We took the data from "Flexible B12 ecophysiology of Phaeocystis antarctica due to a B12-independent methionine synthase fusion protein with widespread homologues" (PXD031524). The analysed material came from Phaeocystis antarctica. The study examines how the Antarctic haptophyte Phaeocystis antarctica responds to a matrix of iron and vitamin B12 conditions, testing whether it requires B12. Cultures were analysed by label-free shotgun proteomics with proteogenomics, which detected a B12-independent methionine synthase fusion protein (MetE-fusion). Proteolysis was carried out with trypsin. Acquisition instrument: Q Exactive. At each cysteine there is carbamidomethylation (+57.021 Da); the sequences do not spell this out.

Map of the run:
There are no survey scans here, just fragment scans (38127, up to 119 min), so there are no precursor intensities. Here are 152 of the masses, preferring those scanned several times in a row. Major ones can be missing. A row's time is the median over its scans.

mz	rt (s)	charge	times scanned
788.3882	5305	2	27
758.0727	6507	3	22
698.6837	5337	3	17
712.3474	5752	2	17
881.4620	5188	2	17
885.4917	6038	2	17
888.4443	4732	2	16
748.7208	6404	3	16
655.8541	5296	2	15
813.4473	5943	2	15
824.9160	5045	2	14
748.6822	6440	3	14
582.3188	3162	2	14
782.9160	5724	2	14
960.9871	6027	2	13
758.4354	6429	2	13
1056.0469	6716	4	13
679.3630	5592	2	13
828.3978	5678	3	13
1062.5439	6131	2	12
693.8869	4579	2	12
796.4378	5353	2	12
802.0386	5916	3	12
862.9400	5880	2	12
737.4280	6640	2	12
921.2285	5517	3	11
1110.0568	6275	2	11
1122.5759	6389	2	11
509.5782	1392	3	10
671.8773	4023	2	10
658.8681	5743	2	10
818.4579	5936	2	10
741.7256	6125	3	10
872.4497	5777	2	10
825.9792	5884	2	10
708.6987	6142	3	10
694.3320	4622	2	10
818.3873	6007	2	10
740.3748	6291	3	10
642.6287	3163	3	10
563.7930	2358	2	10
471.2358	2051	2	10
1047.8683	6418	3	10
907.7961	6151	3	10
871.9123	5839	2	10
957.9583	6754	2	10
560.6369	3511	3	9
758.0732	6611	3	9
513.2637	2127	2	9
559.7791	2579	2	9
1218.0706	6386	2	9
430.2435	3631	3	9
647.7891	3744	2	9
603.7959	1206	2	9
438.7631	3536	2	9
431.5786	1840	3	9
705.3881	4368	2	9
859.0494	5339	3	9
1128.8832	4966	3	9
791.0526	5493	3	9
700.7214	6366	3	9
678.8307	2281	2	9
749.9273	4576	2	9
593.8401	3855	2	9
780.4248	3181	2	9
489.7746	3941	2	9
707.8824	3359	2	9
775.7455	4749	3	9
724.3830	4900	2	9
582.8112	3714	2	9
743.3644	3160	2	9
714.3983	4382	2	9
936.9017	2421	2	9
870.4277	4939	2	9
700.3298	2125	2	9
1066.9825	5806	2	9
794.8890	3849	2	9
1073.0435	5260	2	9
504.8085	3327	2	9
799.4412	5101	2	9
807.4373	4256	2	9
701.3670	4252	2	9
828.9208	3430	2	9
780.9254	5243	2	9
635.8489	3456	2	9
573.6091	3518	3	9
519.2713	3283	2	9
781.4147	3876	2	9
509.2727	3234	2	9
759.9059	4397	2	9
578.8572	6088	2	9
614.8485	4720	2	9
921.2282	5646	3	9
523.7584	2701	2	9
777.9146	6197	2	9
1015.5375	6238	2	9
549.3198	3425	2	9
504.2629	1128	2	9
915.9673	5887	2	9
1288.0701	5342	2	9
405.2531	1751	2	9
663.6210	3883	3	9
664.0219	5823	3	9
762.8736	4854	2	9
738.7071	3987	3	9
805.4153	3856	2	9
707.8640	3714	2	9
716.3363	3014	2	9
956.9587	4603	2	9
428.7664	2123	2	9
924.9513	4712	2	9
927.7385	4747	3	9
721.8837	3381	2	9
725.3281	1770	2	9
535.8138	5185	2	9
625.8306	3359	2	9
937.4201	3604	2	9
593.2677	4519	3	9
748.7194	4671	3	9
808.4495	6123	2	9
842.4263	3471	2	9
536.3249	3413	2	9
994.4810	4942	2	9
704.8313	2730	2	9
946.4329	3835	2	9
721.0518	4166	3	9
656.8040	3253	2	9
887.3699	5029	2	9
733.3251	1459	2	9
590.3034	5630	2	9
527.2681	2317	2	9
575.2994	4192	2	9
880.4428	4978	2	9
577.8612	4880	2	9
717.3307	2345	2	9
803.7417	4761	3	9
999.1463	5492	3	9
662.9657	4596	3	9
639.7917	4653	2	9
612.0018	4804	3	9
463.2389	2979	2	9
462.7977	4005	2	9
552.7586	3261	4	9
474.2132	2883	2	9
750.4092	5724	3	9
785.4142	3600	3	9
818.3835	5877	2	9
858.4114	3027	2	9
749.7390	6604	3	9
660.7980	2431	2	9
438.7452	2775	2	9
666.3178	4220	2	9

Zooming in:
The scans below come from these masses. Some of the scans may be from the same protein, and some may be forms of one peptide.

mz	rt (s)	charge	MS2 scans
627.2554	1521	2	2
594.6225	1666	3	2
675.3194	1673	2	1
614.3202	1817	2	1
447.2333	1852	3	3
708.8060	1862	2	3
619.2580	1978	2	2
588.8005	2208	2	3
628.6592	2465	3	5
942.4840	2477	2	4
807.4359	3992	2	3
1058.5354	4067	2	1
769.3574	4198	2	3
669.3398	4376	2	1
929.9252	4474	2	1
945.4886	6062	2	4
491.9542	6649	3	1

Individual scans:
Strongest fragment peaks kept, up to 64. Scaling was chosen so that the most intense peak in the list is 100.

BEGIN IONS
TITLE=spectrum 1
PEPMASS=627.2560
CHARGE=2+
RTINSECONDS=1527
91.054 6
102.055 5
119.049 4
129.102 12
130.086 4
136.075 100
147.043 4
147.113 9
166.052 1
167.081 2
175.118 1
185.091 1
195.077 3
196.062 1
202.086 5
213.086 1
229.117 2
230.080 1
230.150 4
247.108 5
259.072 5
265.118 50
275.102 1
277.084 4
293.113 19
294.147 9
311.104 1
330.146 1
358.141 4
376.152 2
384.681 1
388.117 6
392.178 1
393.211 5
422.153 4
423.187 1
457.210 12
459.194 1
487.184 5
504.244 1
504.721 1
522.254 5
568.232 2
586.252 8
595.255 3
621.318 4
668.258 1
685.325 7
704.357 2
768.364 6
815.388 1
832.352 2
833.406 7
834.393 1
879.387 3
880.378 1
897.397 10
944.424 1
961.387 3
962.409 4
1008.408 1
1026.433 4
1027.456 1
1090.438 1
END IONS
Candidates:
1) YEEM(+15.99)VEYM(+15.99)K: 0.99
From: 14-3-3 domain-containing protein (PANT1444_LOCUS8585, A0A7S0HLR5)
Annotated peaks:
- 147.113: y1
- 294.147: y2
- 457.210: y3
- 586.252: y4
- 685.325: y5
- 832.352: y6
- 961.387: y7
- 1090.438: y8
- 293.113: b2
- 422.153: b3
- 668.258: b5
- 129.102: y1-H2O
- 130.086: y1-NH3
- 230.150: y2-CH4SO
- 393.211: y3-CH4SO
- 522.254: y4-CH4SO
- 621.318: y5-CH4SO
- 897.397: y7-CH4SO
- 275.102: b2-H2O
- 265.118: a2
- 595.255: parent-CH4SO++
- 229.117: int(VE)
- 247.108: int(M(+15.99)V)
- 259.072: int(EM(+15.99)-H2O)
- 277.084: int(EM(+15.99))
- 311.104: int(YM(+15.99))
- 358.141: int(EM(+15.99)V-H2O)
- 376.152: int(EM(+15.99)V)
- 392.178: int(VEY)
- 102.055: imm(E)
- 136.075: imm(Y)

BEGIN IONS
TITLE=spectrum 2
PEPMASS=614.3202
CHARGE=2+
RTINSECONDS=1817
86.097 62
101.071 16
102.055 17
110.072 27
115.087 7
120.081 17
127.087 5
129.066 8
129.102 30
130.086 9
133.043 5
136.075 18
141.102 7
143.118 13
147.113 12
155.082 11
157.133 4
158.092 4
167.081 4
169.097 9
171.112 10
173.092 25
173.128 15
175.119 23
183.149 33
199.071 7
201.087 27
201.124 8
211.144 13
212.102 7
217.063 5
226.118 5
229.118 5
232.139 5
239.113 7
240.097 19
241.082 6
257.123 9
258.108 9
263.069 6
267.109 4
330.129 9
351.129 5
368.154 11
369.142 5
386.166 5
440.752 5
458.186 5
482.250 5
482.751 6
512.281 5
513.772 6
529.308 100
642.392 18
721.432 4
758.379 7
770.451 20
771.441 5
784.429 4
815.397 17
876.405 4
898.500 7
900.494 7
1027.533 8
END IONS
Candidates:
1) AEEQQIPLSGR: 0.99
From: Casein kinase II subunit beta (PANT1444_LOCUS639, A0A7S0DWB1)
Annotated peaks:
- 175.119: y1
- 232.139: y2
- 529.308: y5
- 642.392: y6
- 770.451: y7
- 201.087: b2
- 330.129: b3
- 458.186: b4
- 158.092: y1-NH3
- 512.281: y5-NH3
- 440.752: y8-H2O++
- 173.092: a2
- 173.128: int(LS-CO)
- 183.149: int(IP-CO)
- 201.124: int(LS)
- 211.144: int(IP)
- 240.097: int(EQ-H2O)
- 257.123: int(QQ)
- 258.108: int(EQ)
- 368.154: int(EQQ-H2O)
- 386.166: int(EQQ)
- 86.097: imm(L/I)
- 101.071: imm(Q)
- 102.055: imm(E)

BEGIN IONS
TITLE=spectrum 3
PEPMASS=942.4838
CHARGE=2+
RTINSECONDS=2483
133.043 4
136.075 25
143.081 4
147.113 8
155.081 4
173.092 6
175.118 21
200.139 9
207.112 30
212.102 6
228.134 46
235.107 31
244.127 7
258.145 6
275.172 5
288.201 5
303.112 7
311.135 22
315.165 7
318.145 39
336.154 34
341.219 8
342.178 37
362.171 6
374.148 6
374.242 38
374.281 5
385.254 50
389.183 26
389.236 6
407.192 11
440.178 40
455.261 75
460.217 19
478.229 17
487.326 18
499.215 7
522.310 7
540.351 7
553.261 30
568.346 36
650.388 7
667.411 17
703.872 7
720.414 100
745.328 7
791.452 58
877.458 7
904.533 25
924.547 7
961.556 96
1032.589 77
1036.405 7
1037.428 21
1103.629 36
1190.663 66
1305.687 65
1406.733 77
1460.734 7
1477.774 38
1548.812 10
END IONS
Candidates:
1) AYTAATDSAAGLAPTHPIR: 0.99
From: 14-3-3 domain-containing protein (PANT1444_LOCUS8585, A0A7S0HLR5)
Annotated peaks:
- 175.118: y1
- 288.201: y2
- 385.254: y3
- 522.310: y4
- 720.414: y6
- 791.452: y7
- 904.533: y8
- 961.556: y9
- 1032.589: y10
- 1103.629: y11
- 1190.663: y12
- 1305.687: y13
- 1406.733: y14
- 703.872: y14++
- 1477.774: y15
- 1548.812: y16
- 235.107: b2
- 336.154: b3
- 407.192: b4
- 478.229: b5
- 1460.734: y15-NH3
- 318.145: b3-H2O
- 389.183: b4-H2O
- 460.217: b5-H2O
- 207.112: a2
- 143.081: int(AA)
- 155.081: int(TA-H2O)
- 173.092: int(TA)
- 244.127: int(TAA)
- 136.075: imm(Y)

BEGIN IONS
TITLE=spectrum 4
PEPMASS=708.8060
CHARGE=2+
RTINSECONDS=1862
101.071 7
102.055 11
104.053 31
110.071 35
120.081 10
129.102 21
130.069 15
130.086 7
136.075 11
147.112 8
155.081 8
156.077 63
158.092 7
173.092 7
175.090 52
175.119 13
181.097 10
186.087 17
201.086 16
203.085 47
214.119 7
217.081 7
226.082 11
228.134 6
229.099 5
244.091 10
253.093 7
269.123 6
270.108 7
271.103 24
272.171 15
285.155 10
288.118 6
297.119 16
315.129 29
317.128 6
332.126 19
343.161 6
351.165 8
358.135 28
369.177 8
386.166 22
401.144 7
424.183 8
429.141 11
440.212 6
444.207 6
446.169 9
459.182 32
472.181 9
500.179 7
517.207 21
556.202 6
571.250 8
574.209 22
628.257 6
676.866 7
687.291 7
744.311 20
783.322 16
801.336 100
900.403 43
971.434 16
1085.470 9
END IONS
Candidates: unknown

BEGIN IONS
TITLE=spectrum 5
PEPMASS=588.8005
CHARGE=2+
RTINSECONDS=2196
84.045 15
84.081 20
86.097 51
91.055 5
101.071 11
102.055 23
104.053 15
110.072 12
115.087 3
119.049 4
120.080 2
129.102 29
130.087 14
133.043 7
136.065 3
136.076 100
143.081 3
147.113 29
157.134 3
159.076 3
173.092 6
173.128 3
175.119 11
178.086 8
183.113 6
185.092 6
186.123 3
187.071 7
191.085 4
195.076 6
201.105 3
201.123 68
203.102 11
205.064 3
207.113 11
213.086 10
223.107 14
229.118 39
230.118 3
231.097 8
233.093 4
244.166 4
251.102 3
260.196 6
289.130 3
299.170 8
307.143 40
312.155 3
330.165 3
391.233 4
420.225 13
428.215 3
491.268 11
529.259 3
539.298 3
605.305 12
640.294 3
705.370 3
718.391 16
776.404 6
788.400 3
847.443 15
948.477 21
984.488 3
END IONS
Candidates:
1) VETELNAICK: 0.99
From: 14-3-3 domain-containing protein (PANT1444_LOCUS8585, A0A7S0HLR5)
Annotated peaks:
- 147.113: y1
- 307.143: y2
- 420.225: y3
- 491.268: y4
- 605.305: y5
- 718.391: y6
- 847.443: y7
- 948.477: y8
- 229.118: b2
- 330.165: b3
- 129.102: y1-H2O
- 130.087: y1-NH3
- 289.130: y2-H2O
- 312.155: b3-H2O
- 201.123: a2
- 203.102: int(ET-CO)
- 213.086: int(ET-H2O)
- 231.097: int(ET)
- 299.170: int(LNA)
- 428.215: int(ELNA)
- 84.045: imm(E-H2O)
- 84.081: imm(K-NH3)
- 86.097: imm(L/I)
- 102.055: imm(E)
- 133.043: imm(C(cam))

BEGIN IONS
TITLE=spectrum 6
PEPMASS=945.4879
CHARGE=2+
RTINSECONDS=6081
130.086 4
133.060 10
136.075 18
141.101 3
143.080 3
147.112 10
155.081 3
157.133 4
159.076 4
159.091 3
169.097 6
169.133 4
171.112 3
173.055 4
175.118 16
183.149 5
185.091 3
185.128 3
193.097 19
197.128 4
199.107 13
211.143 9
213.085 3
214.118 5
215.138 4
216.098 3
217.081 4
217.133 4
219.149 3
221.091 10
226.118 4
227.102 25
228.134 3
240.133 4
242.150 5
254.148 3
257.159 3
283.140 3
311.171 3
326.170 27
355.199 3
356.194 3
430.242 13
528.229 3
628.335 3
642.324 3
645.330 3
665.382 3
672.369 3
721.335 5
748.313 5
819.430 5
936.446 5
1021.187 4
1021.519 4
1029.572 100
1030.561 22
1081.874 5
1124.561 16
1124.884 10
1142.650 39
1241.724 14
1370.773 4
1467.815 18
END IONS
Candidates:
1) GYSDPEVLPLFLEGPTR: 0.99
From: Uncharacterized protein (PANT1444_LOCUS6534, A0A7S0EF01)
Annotated peaks:
- 175.118: y1
- 430.242: y4
- 672.369: y6
- 819.430: y7
- 1029.572: y9
- 1142.650: y10
- 1241.724: y11
- 1370.773: y12
- 1467.815: y13
- 221.091: b2
- 748.313: b7
- 356.194: y3-NH3
- 193.097: a2
- 155.081: int(GP)
- 171.112: int(PT-CO)
- 183.149: int(LP-CO)
- 185.091: int(DP-CO)
- 199.107: int(PT)
- 211.143: int(LP)
- 213.085: int(DP)
- 227.102: int(PE)
- 326.170: int(PEV)
- 136.075: imm(Y)

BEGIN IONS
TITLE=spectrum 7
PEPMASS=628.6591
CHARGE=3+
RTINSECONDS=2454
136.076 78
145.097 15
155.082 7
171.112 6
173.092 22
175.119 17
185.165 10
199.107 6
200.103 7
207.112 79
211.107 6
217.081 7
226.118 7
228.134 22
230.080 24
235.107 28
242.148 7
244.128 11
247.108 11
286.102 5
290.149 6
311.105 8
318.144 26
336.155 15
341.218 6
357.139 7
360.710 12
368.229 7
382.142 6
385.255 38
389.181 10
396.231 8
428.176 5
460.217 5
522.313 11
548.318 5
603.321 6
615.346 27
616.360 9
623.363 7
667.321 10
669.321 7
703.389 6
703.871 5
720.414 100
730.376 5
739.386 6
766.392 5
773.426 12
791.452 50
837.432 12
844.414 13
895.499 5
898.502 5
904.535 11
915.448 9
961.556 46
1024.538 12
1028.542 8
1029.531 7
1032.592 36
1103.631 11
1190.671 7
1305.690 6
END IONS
Same neutral mass as scan 3, at another charge and at about the same time. Recurring here: scan 3's y7, y8, y9, y10, y11, y12, y13 and y14++.
Candidates:
1) AYTAATDSAAGLAPTHPIR: 0.99
From: 14-3-3 domain-containing protein (PANT1444_LOCUS8585, A0A7S0HLR5)
Annotated peaks:
- 175.119: y1
- 385.255: y3
- 522.313: y4
- 623.363: y5
- 720.414: y6
- 360.710: y6++
- 791.452: y7
- 396.231: y7++
- 904.535: y8
- 961.556: y9
- 1032.592: y10
- 1103.631: y11
- 1190.671: y12
- 1305.690: y13
- 703.871: y14++
- 739.386: y15++
- 235.107: b2
- 336.155: b3
- 368.229: y3-NH3
- 703.389: y6-NH3
- 766.392: y16-NH3++
- 318.144: b3-H2O
- 389.181: b4-H2O
- 460.217: b5-H2O
- 207.112: a2
- 145.097: int(TA-CO)
- 155.082: int(TA-H2O)
- 171.112: int(GL)
- 173.092: int(TA)
- 199.107: int(PT)
- 200.103: int(AAG)
- 217.081: int(TD)
- 226.118: int(TAA-H2O)
- 242.148: int(AGL)
- 244.128: int(TAA)
- 136.076: imm(Y)

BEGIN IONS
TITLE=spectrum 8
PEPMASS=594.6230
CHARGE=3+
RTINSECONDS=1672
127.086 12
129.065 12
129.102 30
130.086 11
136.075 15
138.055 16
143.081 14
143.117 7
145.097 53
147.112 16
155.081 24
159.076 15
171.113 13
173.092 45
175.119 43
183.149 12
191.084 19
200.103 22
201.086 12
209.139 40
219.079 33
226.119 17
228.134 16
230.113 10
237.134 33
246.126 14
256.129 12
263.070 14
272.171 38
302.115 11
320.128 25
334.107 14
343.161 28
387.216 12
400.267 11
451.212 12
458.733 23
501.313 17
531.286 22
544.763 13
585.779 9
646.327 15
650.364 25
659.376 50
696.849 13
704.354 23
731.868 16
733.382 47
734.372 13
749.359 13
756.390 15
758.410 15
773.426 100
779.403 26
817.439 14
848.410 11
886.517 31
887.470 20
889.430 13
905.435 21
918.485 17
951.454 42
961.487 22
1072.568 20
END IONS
Candidates:
1) TAM(+15.99)ATAM(+15.99)DAINGTTKPR: 0.99
From: enoyl-CoA hydratase (PANT1444_LOCUS7094, A0A7S0ED77)
Annotated peaks:
- 175.119: y1
- 272.171: y2
- 400.267: y3
- 501.313: y4
- 659.376: y6
- 773.426: y7
- 387.216: y7++
- 886.517: y8
- 1072.568: y10
- 731.868: y14++
- 173.092: b2
- 320.128: b3
- 155.081: b2-H2O
- 256.129: b3-CH4SO
- 302.115: b3-H2O
- 145.097: a2
- 334.107: int(AM(+15.99)D)
Probable co-eluting peptide: GAAATIDAAAQTK (2+, m/z 594.82): b2 129.065, y1 147.112, b3 200.103, y7 704.354, y8 817.439, y9 918.485

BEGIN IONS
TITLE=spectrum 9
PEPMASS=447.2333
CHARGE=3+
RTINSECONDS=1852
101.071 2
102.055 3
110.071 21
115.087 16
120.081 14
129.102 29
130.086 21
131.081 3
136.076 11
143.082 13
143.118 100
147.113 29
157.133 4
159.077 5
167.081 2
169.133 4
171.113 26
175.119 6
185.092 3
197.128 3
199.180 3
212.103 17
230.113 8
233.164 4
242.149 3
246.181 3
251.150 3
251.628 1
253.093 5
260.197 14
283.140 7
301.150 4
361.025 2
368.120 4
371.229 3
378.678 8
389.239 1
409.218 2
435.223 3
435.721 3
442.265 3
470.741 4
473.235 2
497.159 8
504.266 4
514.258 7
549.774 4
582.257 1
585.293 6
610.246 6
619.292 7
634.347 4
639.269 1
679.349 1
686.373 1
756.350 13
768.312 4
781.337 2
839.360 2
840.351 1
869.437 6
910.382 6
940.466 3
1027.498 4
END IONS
Candidates:
1) AVAASALHDDELK: 0.99
From: Uncharacterized protein (PANT1444_LOCUS6534, A0A7S0EF01)
Annotated peaks:
- 147.113: y1
- 260.197: y2
- 389.239: y3
- 504.266: y4
- 619.292: y5
- 756.350: y6
- 378.678: y6++
- 869.437: y7
- 435.223: y7++
- 940.466: y8
- 470.741: y8++
- 1027.498: y9
- 514.258: y9++
- 549.774: y10++
- 585.293: y11++
- 171.113: b2
- 242.149: b3
- 129.102: y1-H2O
- 130.086: y1-NH3
- 371.229: y3-H2O
- 143.118: a2
- 115.087: int(AA-CO)
- 131.081: int(AS-CO)
- 143.082: int(AA)
- 159.077: int(AS)
- 212.103: int(AAS-H2O)
- 230.113: int(AAS)
- 251.150: int(LH)
- 253.093: int(HD)
- 301.150: int(AASA)
- 368.120: int(HDD)
- 409.218: int(SALH)
- 497.159: int(HDDE)
- 102.055: imm(E)
- 110.071: imm(H)
- 435.721: y7++ isotope

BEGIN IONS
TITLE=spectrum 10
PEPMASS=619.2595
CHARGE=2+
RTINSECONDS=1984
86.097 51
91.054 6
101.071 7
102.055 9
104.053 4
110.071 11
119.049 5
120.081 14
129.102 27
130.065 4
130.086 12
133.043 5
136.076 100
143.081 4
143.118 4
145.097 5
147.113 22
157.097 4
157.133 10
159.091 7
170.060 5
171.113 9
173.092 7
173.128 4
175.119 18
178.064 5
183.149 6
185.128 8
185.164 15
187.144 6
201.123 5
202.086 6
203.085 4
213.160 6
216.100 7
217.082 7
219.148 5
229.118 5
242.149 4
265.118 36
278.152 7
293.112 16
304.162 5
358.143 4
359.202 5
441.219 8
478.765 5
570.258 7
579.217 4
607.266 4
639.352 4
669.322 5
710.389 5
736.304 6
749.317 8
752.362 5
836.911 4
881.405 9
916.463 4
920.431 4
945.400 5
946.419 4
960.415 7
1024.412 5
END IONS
Relative to scan 1, the neutral mass is about 15.99 Da lighter. Shared peaks include scan 1's b2 and y1. Moved by the same mass: that scan's y2 to 278.152, y3 to 441.219, y4 to 570.258, y5 to 669.322, y7 to 945.400.
Candidates:
1) YEEM(+15.99)VEYMK: 0.99
From: 14-3-3 domain-containing protein (PANT1444_LOCUS8585, A0A7S0HLR5)
Annotated peaks:
- 147.113: y1
- 278.152: y2
- 441.219: y3
- 570.258: y4
- 669.322: y5
- 945.400: y7
- 293.112: b2
- 129.102: y1-H2O
- 130.086: y1-NH3
- 752.362: y6-CH4SO
- 881.405: y7-CH4SO
- 265.118: a2
- 102.055: imm(E)
- 104.053: imm(M)
- 136.076: imm(Y)

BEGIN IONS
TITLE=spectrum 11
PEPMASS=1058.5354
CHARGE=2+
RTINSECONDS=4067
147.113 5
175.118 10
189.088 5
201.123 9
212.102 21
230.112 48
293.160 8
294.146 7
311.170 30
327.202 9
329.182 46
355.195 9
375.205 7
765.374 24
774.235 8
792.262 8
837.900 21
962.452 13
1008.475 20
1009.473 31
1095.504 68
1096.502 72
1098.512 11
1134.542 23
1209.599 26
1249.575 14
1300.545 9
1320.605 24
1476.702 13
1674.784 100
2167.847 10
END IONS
Candidates:
1) QTVLPTGVADTASLSGENPMK: 0.99
From: Casein kinase II subunit beta (PANT1444_LOCUS639, A0A7S0DWB1)
Annotated peaks:
- 147.113: y1
- 375.205: y3
- 962.452: y9
- 1134.542: y11
- 1249.575: y12
- 1320.605: y13
- 1476.702: y15
- 1674.784: y17
- 837.900: y17++
- 230.112: b2
- 329.182: b3
- 212.102: b2-H2O
- 311.170: b3-H2O
- 201.123: int(TV)
- 355.195: int(PTGV)

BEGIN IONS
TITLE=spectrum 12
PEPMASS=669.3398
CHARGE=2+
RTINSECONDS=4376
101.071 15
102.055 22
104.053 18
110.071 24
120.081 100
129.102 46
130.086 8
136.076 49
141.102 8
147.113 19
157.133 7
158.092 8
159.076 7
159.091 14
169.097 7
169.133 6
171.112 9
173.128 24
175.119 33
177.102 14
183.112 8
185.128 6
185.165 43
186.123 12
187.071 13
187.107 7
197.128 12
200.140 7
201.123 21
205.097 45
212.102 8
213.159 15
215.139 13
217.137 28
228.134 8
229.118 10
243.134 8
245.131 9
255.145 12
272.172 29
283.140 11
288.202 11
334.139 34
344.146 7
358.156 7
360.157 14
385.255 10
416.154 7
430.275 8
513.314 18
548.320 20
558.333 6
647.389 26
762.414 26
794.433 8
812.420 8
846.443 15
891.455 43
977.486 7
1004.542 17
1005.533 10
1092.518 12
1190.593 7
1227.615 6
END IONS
Candidates:
1) FGEIEDVYLPR: 0.99
From: RRM domain-containing protein (PANT1444_LOCUS6416, A0A7S0EEQ3)
Annotated peaks:
- 175.119: y1
- 272.172: y2
- 385.255: y3
- 548.320: y4
- 647.389: y5
- 762.414: y6
- 891.455: y7
- 1004.542: y8
- 1190.593: y10
- 205.097: b2
- 334.139: b3
- 158.092: y1-NH3
- 255.145: y2-NH3
- 177.102: a2
- 159.076: int(GE-CO)
- 187.071: int(GE)
- 215.139: int(EI-CO)
- 243.134: int(EI)
- 344.146: int(EDV)
- 102.055: imm(E)
- 120.081: imm(F)
- 136.076: imm(Y)

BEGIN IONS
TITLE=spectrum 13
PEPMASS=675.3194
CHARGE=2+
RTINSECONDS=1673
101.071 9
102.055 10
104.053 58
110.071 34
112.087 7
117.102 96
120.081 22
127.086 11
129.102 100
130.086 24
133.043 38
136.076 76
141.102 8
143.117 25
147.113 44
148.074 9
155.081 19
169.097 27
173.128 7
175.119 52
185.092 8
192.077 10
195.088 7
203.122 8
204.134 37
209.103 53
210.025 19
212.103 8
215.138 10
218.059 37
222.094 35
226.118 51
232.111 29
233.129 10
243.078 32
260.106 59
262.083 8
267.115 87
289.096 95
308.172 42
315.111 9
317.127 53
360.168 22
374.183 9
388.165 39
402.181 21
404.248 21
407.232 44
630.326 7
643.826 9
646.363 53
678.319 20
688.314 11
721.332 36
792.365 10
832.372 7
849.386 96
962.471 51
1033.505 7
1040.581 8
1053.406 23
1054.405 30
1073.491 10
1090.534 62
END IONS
Candidates:
1) VCGAIGNCNSLGK: 0.99
From: Protein transport protein SEC23 (PANT1444_LOCUS8352, A0A7S0EHT2)
Annotated peaks:
- 147.113: y1
- 204.134: y2
- 404.248: y4
- 678.319: y6
- 792.365: y7
- 849.386: y8
- 962.471: y9
- 1033.505: y10
- 1090.534: y11
- 260.106: b2
- 317.127: b3
- 388.165: b4
- 129.102: y1-H2O
- 130.086: y1-NH3
- 832.372: y8-NH3
- 1073.491: y11-NH3
- 232.111: a2
- 360.168: a4
- 289.096: int(CGA)
- 402.181: int(CGAI)
- 133.043: imm(C(cam))

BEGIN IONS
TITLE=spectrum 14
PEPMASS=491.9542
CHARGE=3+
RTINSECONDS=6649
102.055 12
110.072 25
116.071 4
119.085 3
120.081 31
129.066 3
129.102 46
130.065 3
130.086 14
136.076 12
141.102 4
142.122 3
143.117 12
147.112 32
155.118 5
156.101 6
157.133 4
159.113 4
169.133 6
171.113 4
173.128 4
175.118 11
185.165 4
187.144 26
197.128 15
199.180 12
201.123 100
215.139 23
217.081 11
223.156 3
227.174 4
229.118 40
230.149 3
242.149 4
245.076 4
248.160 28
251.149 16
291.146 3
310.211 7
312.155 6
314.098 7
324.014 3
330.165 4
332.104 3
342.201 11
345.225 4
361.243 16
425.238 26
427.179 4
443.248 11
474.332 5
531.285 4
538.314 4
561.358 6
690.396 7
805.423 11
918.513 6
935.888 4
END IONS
Candidates:
1) DILTLLDESLITK: 0.99
From: 14-3-3 domain-containing protein (PANT1444_LOCUS8585, A0A7S0HLR5)
Annotated peaks:
- 147.112: y1
- 248.160: y2
- 361.243: y3
- 474.332: y4
- 561.358: y5
- 690.396: y6
- 805.423: y7
- 918.513: y8
- 229.118: b2
- 342.201: b3
- 443.248: b4
- 129.102: y1-H2O
- 130.086: y1-NH3
- 230.149: y2-H2O
- 116.071: y2-NH3++
- 425.238: b4-H2O
- 201.123: a2
- 187.144: int(LT-CO)
- 197.128: int(LT-H2O)
- 199.180: int(IL-CO)
- 215.139: int(LT)
- 217.081: int(ES)
- 227.174: int(IL)
- 245.076: int(DE)
- 312.155: int(ESL-H2O)
- 330.165: int(ESL)
- 102.055: imm(E)

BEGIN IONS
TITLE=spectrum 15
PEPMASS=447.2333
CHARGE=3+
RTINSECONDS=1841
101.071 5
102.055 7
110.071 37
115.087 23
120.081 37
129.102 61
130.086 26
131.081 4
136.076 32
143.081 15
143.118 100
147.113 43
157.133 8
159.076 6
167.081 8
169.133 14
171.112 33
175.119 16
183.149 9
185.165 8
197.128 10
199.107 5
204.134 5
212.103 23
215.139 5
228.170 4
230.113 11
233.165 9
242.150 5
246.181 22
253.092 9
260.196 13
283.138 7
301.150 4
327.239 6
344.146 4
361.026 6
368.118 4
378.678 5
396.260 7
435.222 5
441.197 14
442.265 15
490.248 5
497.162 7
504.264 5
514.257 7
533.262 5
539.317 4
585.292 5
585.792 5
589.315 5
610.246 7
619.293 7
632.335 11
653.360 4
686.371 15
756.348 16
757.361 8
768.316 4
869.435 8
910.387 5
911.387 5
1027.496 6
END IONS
Same precursor as scan 9 and at about the same time. The peaks in common include scan 9's y5, y6, y6++, y7, y7++, y9, y9++ and y11++.
Candidates:
1) AVAASALHDDELK: 0.99
From: Uncharacterized protein (PANT1444_LOCUS6534, A0A7S0EF01)
Annotated peaks:
- 147.113: y1
- 260.196: y2
- 504.264: y4
- 619.293: y5
- 756.348: y6
- 378.678: y6++
- 869.435: y7
- 435.222: y7++
- 1027.496: y9
- 514.257: y9++
- 585.292: y11++
- 171.112: b2
- 242.150: b3
- 129.102: y1-H2O
- 130.086: y1-NH3
- 143.118: a2
- 212.103: int(AAS-H2O)
- 230.113: int(AAS)
- 301.150: int(AASA)
- 368.118: int(HDD)
- 497.162: int(HDDE)
- 102.055: imm(E)
- 110.071: imm(H)
- 585.792: y11++ isotope

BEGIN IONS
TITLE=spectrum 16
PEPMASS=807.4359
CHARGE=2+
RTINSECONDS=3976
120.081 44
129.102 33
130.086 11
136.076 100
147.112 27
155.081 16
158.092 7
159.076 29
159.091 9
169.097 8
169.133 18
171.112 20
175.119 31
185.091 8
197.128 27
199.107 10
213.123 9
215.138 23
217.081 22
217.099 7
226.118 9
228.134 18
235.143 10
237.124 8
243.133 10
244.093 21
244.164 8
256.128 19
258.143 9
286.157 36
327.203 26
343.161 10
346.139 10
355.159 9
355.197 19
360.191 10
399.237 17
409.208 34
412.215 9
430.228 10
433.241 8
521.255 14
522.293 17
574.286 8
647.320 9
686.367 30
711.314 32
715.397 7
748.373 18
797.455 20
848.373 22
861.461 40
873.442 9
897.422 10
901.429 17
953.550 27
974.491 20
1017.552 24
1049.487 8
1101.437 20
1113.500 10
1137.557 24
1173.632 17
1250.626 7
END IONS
Candidates:
1) LEPTGVGVLQVAAM(+15.99)GR: 0.90
From: Uncharacterized protein (PANT1444_LOCUS6534, A0A7S0EF01)
Annotated peaks:
- 175.119: y1
- 521.255: y5
- 748.373: y7
- 861.461: y8
- 1017.552: y10
- 1173.632: y12
- 686.367: y14++
- 243.133: b2
- 158.092: y1-NH3
- 953.550: y10-CH4SO
- 215.138: a2

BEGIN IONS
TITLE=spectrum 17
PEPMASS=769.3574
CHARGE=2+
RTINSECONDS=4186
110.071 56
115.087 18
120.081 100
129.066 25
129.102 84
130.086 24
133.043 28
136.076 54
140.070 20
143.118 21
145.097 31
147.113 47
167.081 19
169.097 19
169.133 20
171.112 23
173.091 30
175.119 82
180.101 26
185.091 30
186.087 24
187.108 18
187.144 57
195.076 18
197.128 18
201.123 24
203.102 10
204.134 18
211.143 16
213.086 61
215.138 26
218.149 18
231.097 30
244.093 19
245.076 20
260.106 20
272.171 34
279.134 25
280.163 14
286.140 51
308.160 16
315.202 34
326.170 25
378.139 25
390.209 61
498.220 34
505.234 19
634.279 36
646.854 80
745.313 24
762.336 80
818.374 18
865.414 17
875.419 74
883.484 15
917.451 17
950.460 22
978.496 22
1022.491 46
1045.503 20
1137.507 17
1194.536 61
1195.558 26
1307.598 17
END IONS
Candidates:
1) ETLGDFLQEDGASR: 0.99
From: Helicase ATP-binding domain-containing protein (PANT1444_LOCUS15777, A0A7S0HVE9)
Annotated peaks:
- 175.119: y1
- 390.209: y4
- 505.234: y5
- 634.279: y6
- 762.336: y7
- 875.419: y8
- 1022.491: y9
- 1137.507: y10
- 1194.536: y11
- 231.097: b2
- 745.313: y7-NH3
- 213.086: b2-H2O
- 326.170: b3-H2O
- 498.220: b5-H2O
- 203.102: a2
- 244.093: int(DGA)
- 286.140: int(LGD)
- 120.081: imm(F)

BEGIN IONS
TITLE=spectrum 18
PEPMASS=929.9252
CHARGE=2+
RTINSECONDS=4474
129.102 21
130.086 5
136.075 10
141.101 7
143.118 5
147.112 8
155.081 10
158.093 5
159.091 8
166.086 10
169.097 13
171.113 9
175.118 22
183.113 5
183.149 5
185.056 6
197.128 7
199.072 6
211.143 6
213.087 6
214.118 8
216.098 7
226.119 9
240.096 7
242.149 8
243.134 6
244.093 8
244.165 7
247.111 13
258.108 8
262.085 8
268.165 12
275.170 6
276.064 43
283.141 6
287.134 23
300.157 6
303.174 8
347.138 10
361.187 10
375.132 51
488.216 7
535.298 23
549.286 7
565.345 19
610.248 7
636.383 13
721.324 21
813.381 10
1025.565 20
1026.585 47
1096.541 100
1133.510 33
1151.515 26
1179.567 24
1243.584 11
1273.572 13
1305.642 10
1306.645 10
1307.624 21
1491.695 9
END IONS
Candidates:
1) CDVLQM(+15.99)PSVYDFNVR: 0.99
From: Uncharacterized protein (PANT1444_LOCUS6534, A0A7S0EF01)
Annotated peaks:
- 175.118: y1
- 535.298: y4
- 813.381: y6
- 1096.541: y9
- 1243.584: y10
- 276.064: b2
- 375.132: b3
- 488.216: b4
- 158.093: y1-NH3
- 347.138: a3
- 361.187: int(FNV)
- 136.075: imm(Y)

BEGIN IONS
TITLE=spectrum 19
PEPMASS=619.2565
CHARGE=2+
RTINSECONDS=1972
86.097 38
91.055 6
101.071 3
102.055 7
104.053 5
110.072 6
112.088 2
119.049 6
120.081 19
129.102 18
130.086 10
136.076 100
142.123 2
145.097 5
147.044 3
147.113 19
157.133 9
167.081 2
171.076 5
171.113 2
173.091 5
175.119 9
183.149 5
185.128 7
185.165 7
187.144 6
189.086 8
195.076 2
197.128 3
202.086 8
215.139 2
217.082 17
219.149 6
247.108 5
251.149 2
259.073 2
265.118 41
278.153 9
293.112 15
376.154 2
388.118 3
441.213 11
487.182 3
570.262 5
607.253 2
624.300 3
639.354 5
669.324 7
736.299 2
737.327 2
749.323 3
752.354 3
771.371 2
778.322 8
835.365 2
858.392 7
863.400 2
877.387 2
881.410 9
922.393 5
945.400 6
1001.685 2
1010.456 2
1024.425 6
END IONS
Same precursor as scan 10 and at about the same time. The peaks in common include scan 10's b2, y1, y2, y3, y4, y5 and y7.
Candidates:
1) YEEM(+15.99)VEYMK: 0.99
From: 14-3-3 domain-containing protein (PANT1444_LOCUS8585, A0A7S0HLR5)
Annotated peaks:
- 147.113: y1
- 278.153: y2
- 441.213: y3
- 570.262: y4
- 669.324: y5
- 945.400: y7
- 293.112: b2
- 129.102: y1-H2O
- 130.086: y1-NH3
- 881.410: y7-CH4SO
- 265.118: a2
- 376.154: int(EM(+15.99)V)
- 102.055: imm(E)
- 104.053: imm(M)
- 136.076: imm(Y)

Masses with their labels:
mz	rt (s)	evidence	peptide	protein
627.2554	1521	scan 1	YEEM(+15.99)VEYM(+15.99)K	14-3-3 domain-containing protein (A0A7S0HLR5)
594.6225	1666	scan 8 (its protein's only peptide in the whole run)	TAM(+15.99)ATAM(+15.99)DAINGTTKPR	enoyl-CoA hydratase (A0A7S0ED77) (rests on one peptide)
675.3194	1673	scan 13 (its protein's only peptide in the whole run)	VCGAIGNCNSLGK	Protein transport protein SEC23 (A0A7S0EHT2) (rests on one peptide)
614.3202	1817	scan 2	AEEQQIPLSGR	Casein kinase II subunit beta (A0A7S0DWB1)
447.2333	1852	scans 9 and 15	AVAASALHDDELK	Uncharacterized protein (A0A7S0EF01)
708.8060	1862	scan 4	unassigned	-
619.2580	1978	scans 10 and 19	YEEM(+15.99)VEYMK	14-3-3 domain-containing protein (A0A7S0HLR5)
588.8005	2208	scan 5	VETELNAICK	14-3-3 domain-containing protein (A0A7S0HLR5)
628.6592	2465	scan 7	AYTAATDSAAGLAPTHPIR	14-3-3 domain-containing protein (A0A7S0HLR5)
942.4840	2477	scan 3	AYTAATDSAAGLAPTHPIR	14-3-3 domain-containing protein (A0A7S0HLR5)
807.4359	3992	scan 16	LEPTGVGVLQVAAM(+15.99)GR	Uncharacterized protein (A0A7S0EF01)
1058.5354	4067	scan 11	QTVLPTGVADTASLSGENPMK	Casein kinase II subunit beta (A0A7S0DWB1)
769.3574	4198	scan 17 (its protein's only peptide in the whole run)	ETLGDFLQEDGASR	Helicase ATP-binding domain-containing protein (A0A7S0HVE9) (rests on one peptide)
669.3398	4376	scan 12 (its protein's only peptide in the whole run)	FGEIEDVYLPR	RRM domain-containing protein (A0A7S0EEQ3) (rests on one peptide)
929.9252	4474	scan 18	CDVLQM(+15.99)PSVYDFNVR	Uncharacterized protein (A0A7S0EF01)
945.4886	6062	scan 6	GYSDPEVLPLFLEGPTR	Uncharacterized protein (A0A7S0EF01)
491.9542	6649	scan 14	DILTLLDESLITK	14-3-3 domain-containing protein (A0A7S0HLR5)

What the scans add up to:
- Scans 1, 3, 5, 7, 10, 14 and 19: 4 peptides of 14-3-3 domain-containing protein (PANT1444_LOCUS8585, A0A7S0HLR5). These scans cover residues 11-19, 81-103 and 143-161 of its 228 residues.
- Scans 2 and 11: 2 peptides of Casein kinase II subunit beta (PANT1444_LOCUS639, A0A7S0DWB1). These scans cover residues 149-169 and 230-240 of its 258 residues.
- Scans 6, 9, 15, 16 and 18: 4 peptides of Uncharacterized protein (PANT1444_LOCUS6534, A0A7S0EF01). These scans cover residues 288-303, 556-570, 965-981 and 1000-1012 of its 1226 residues.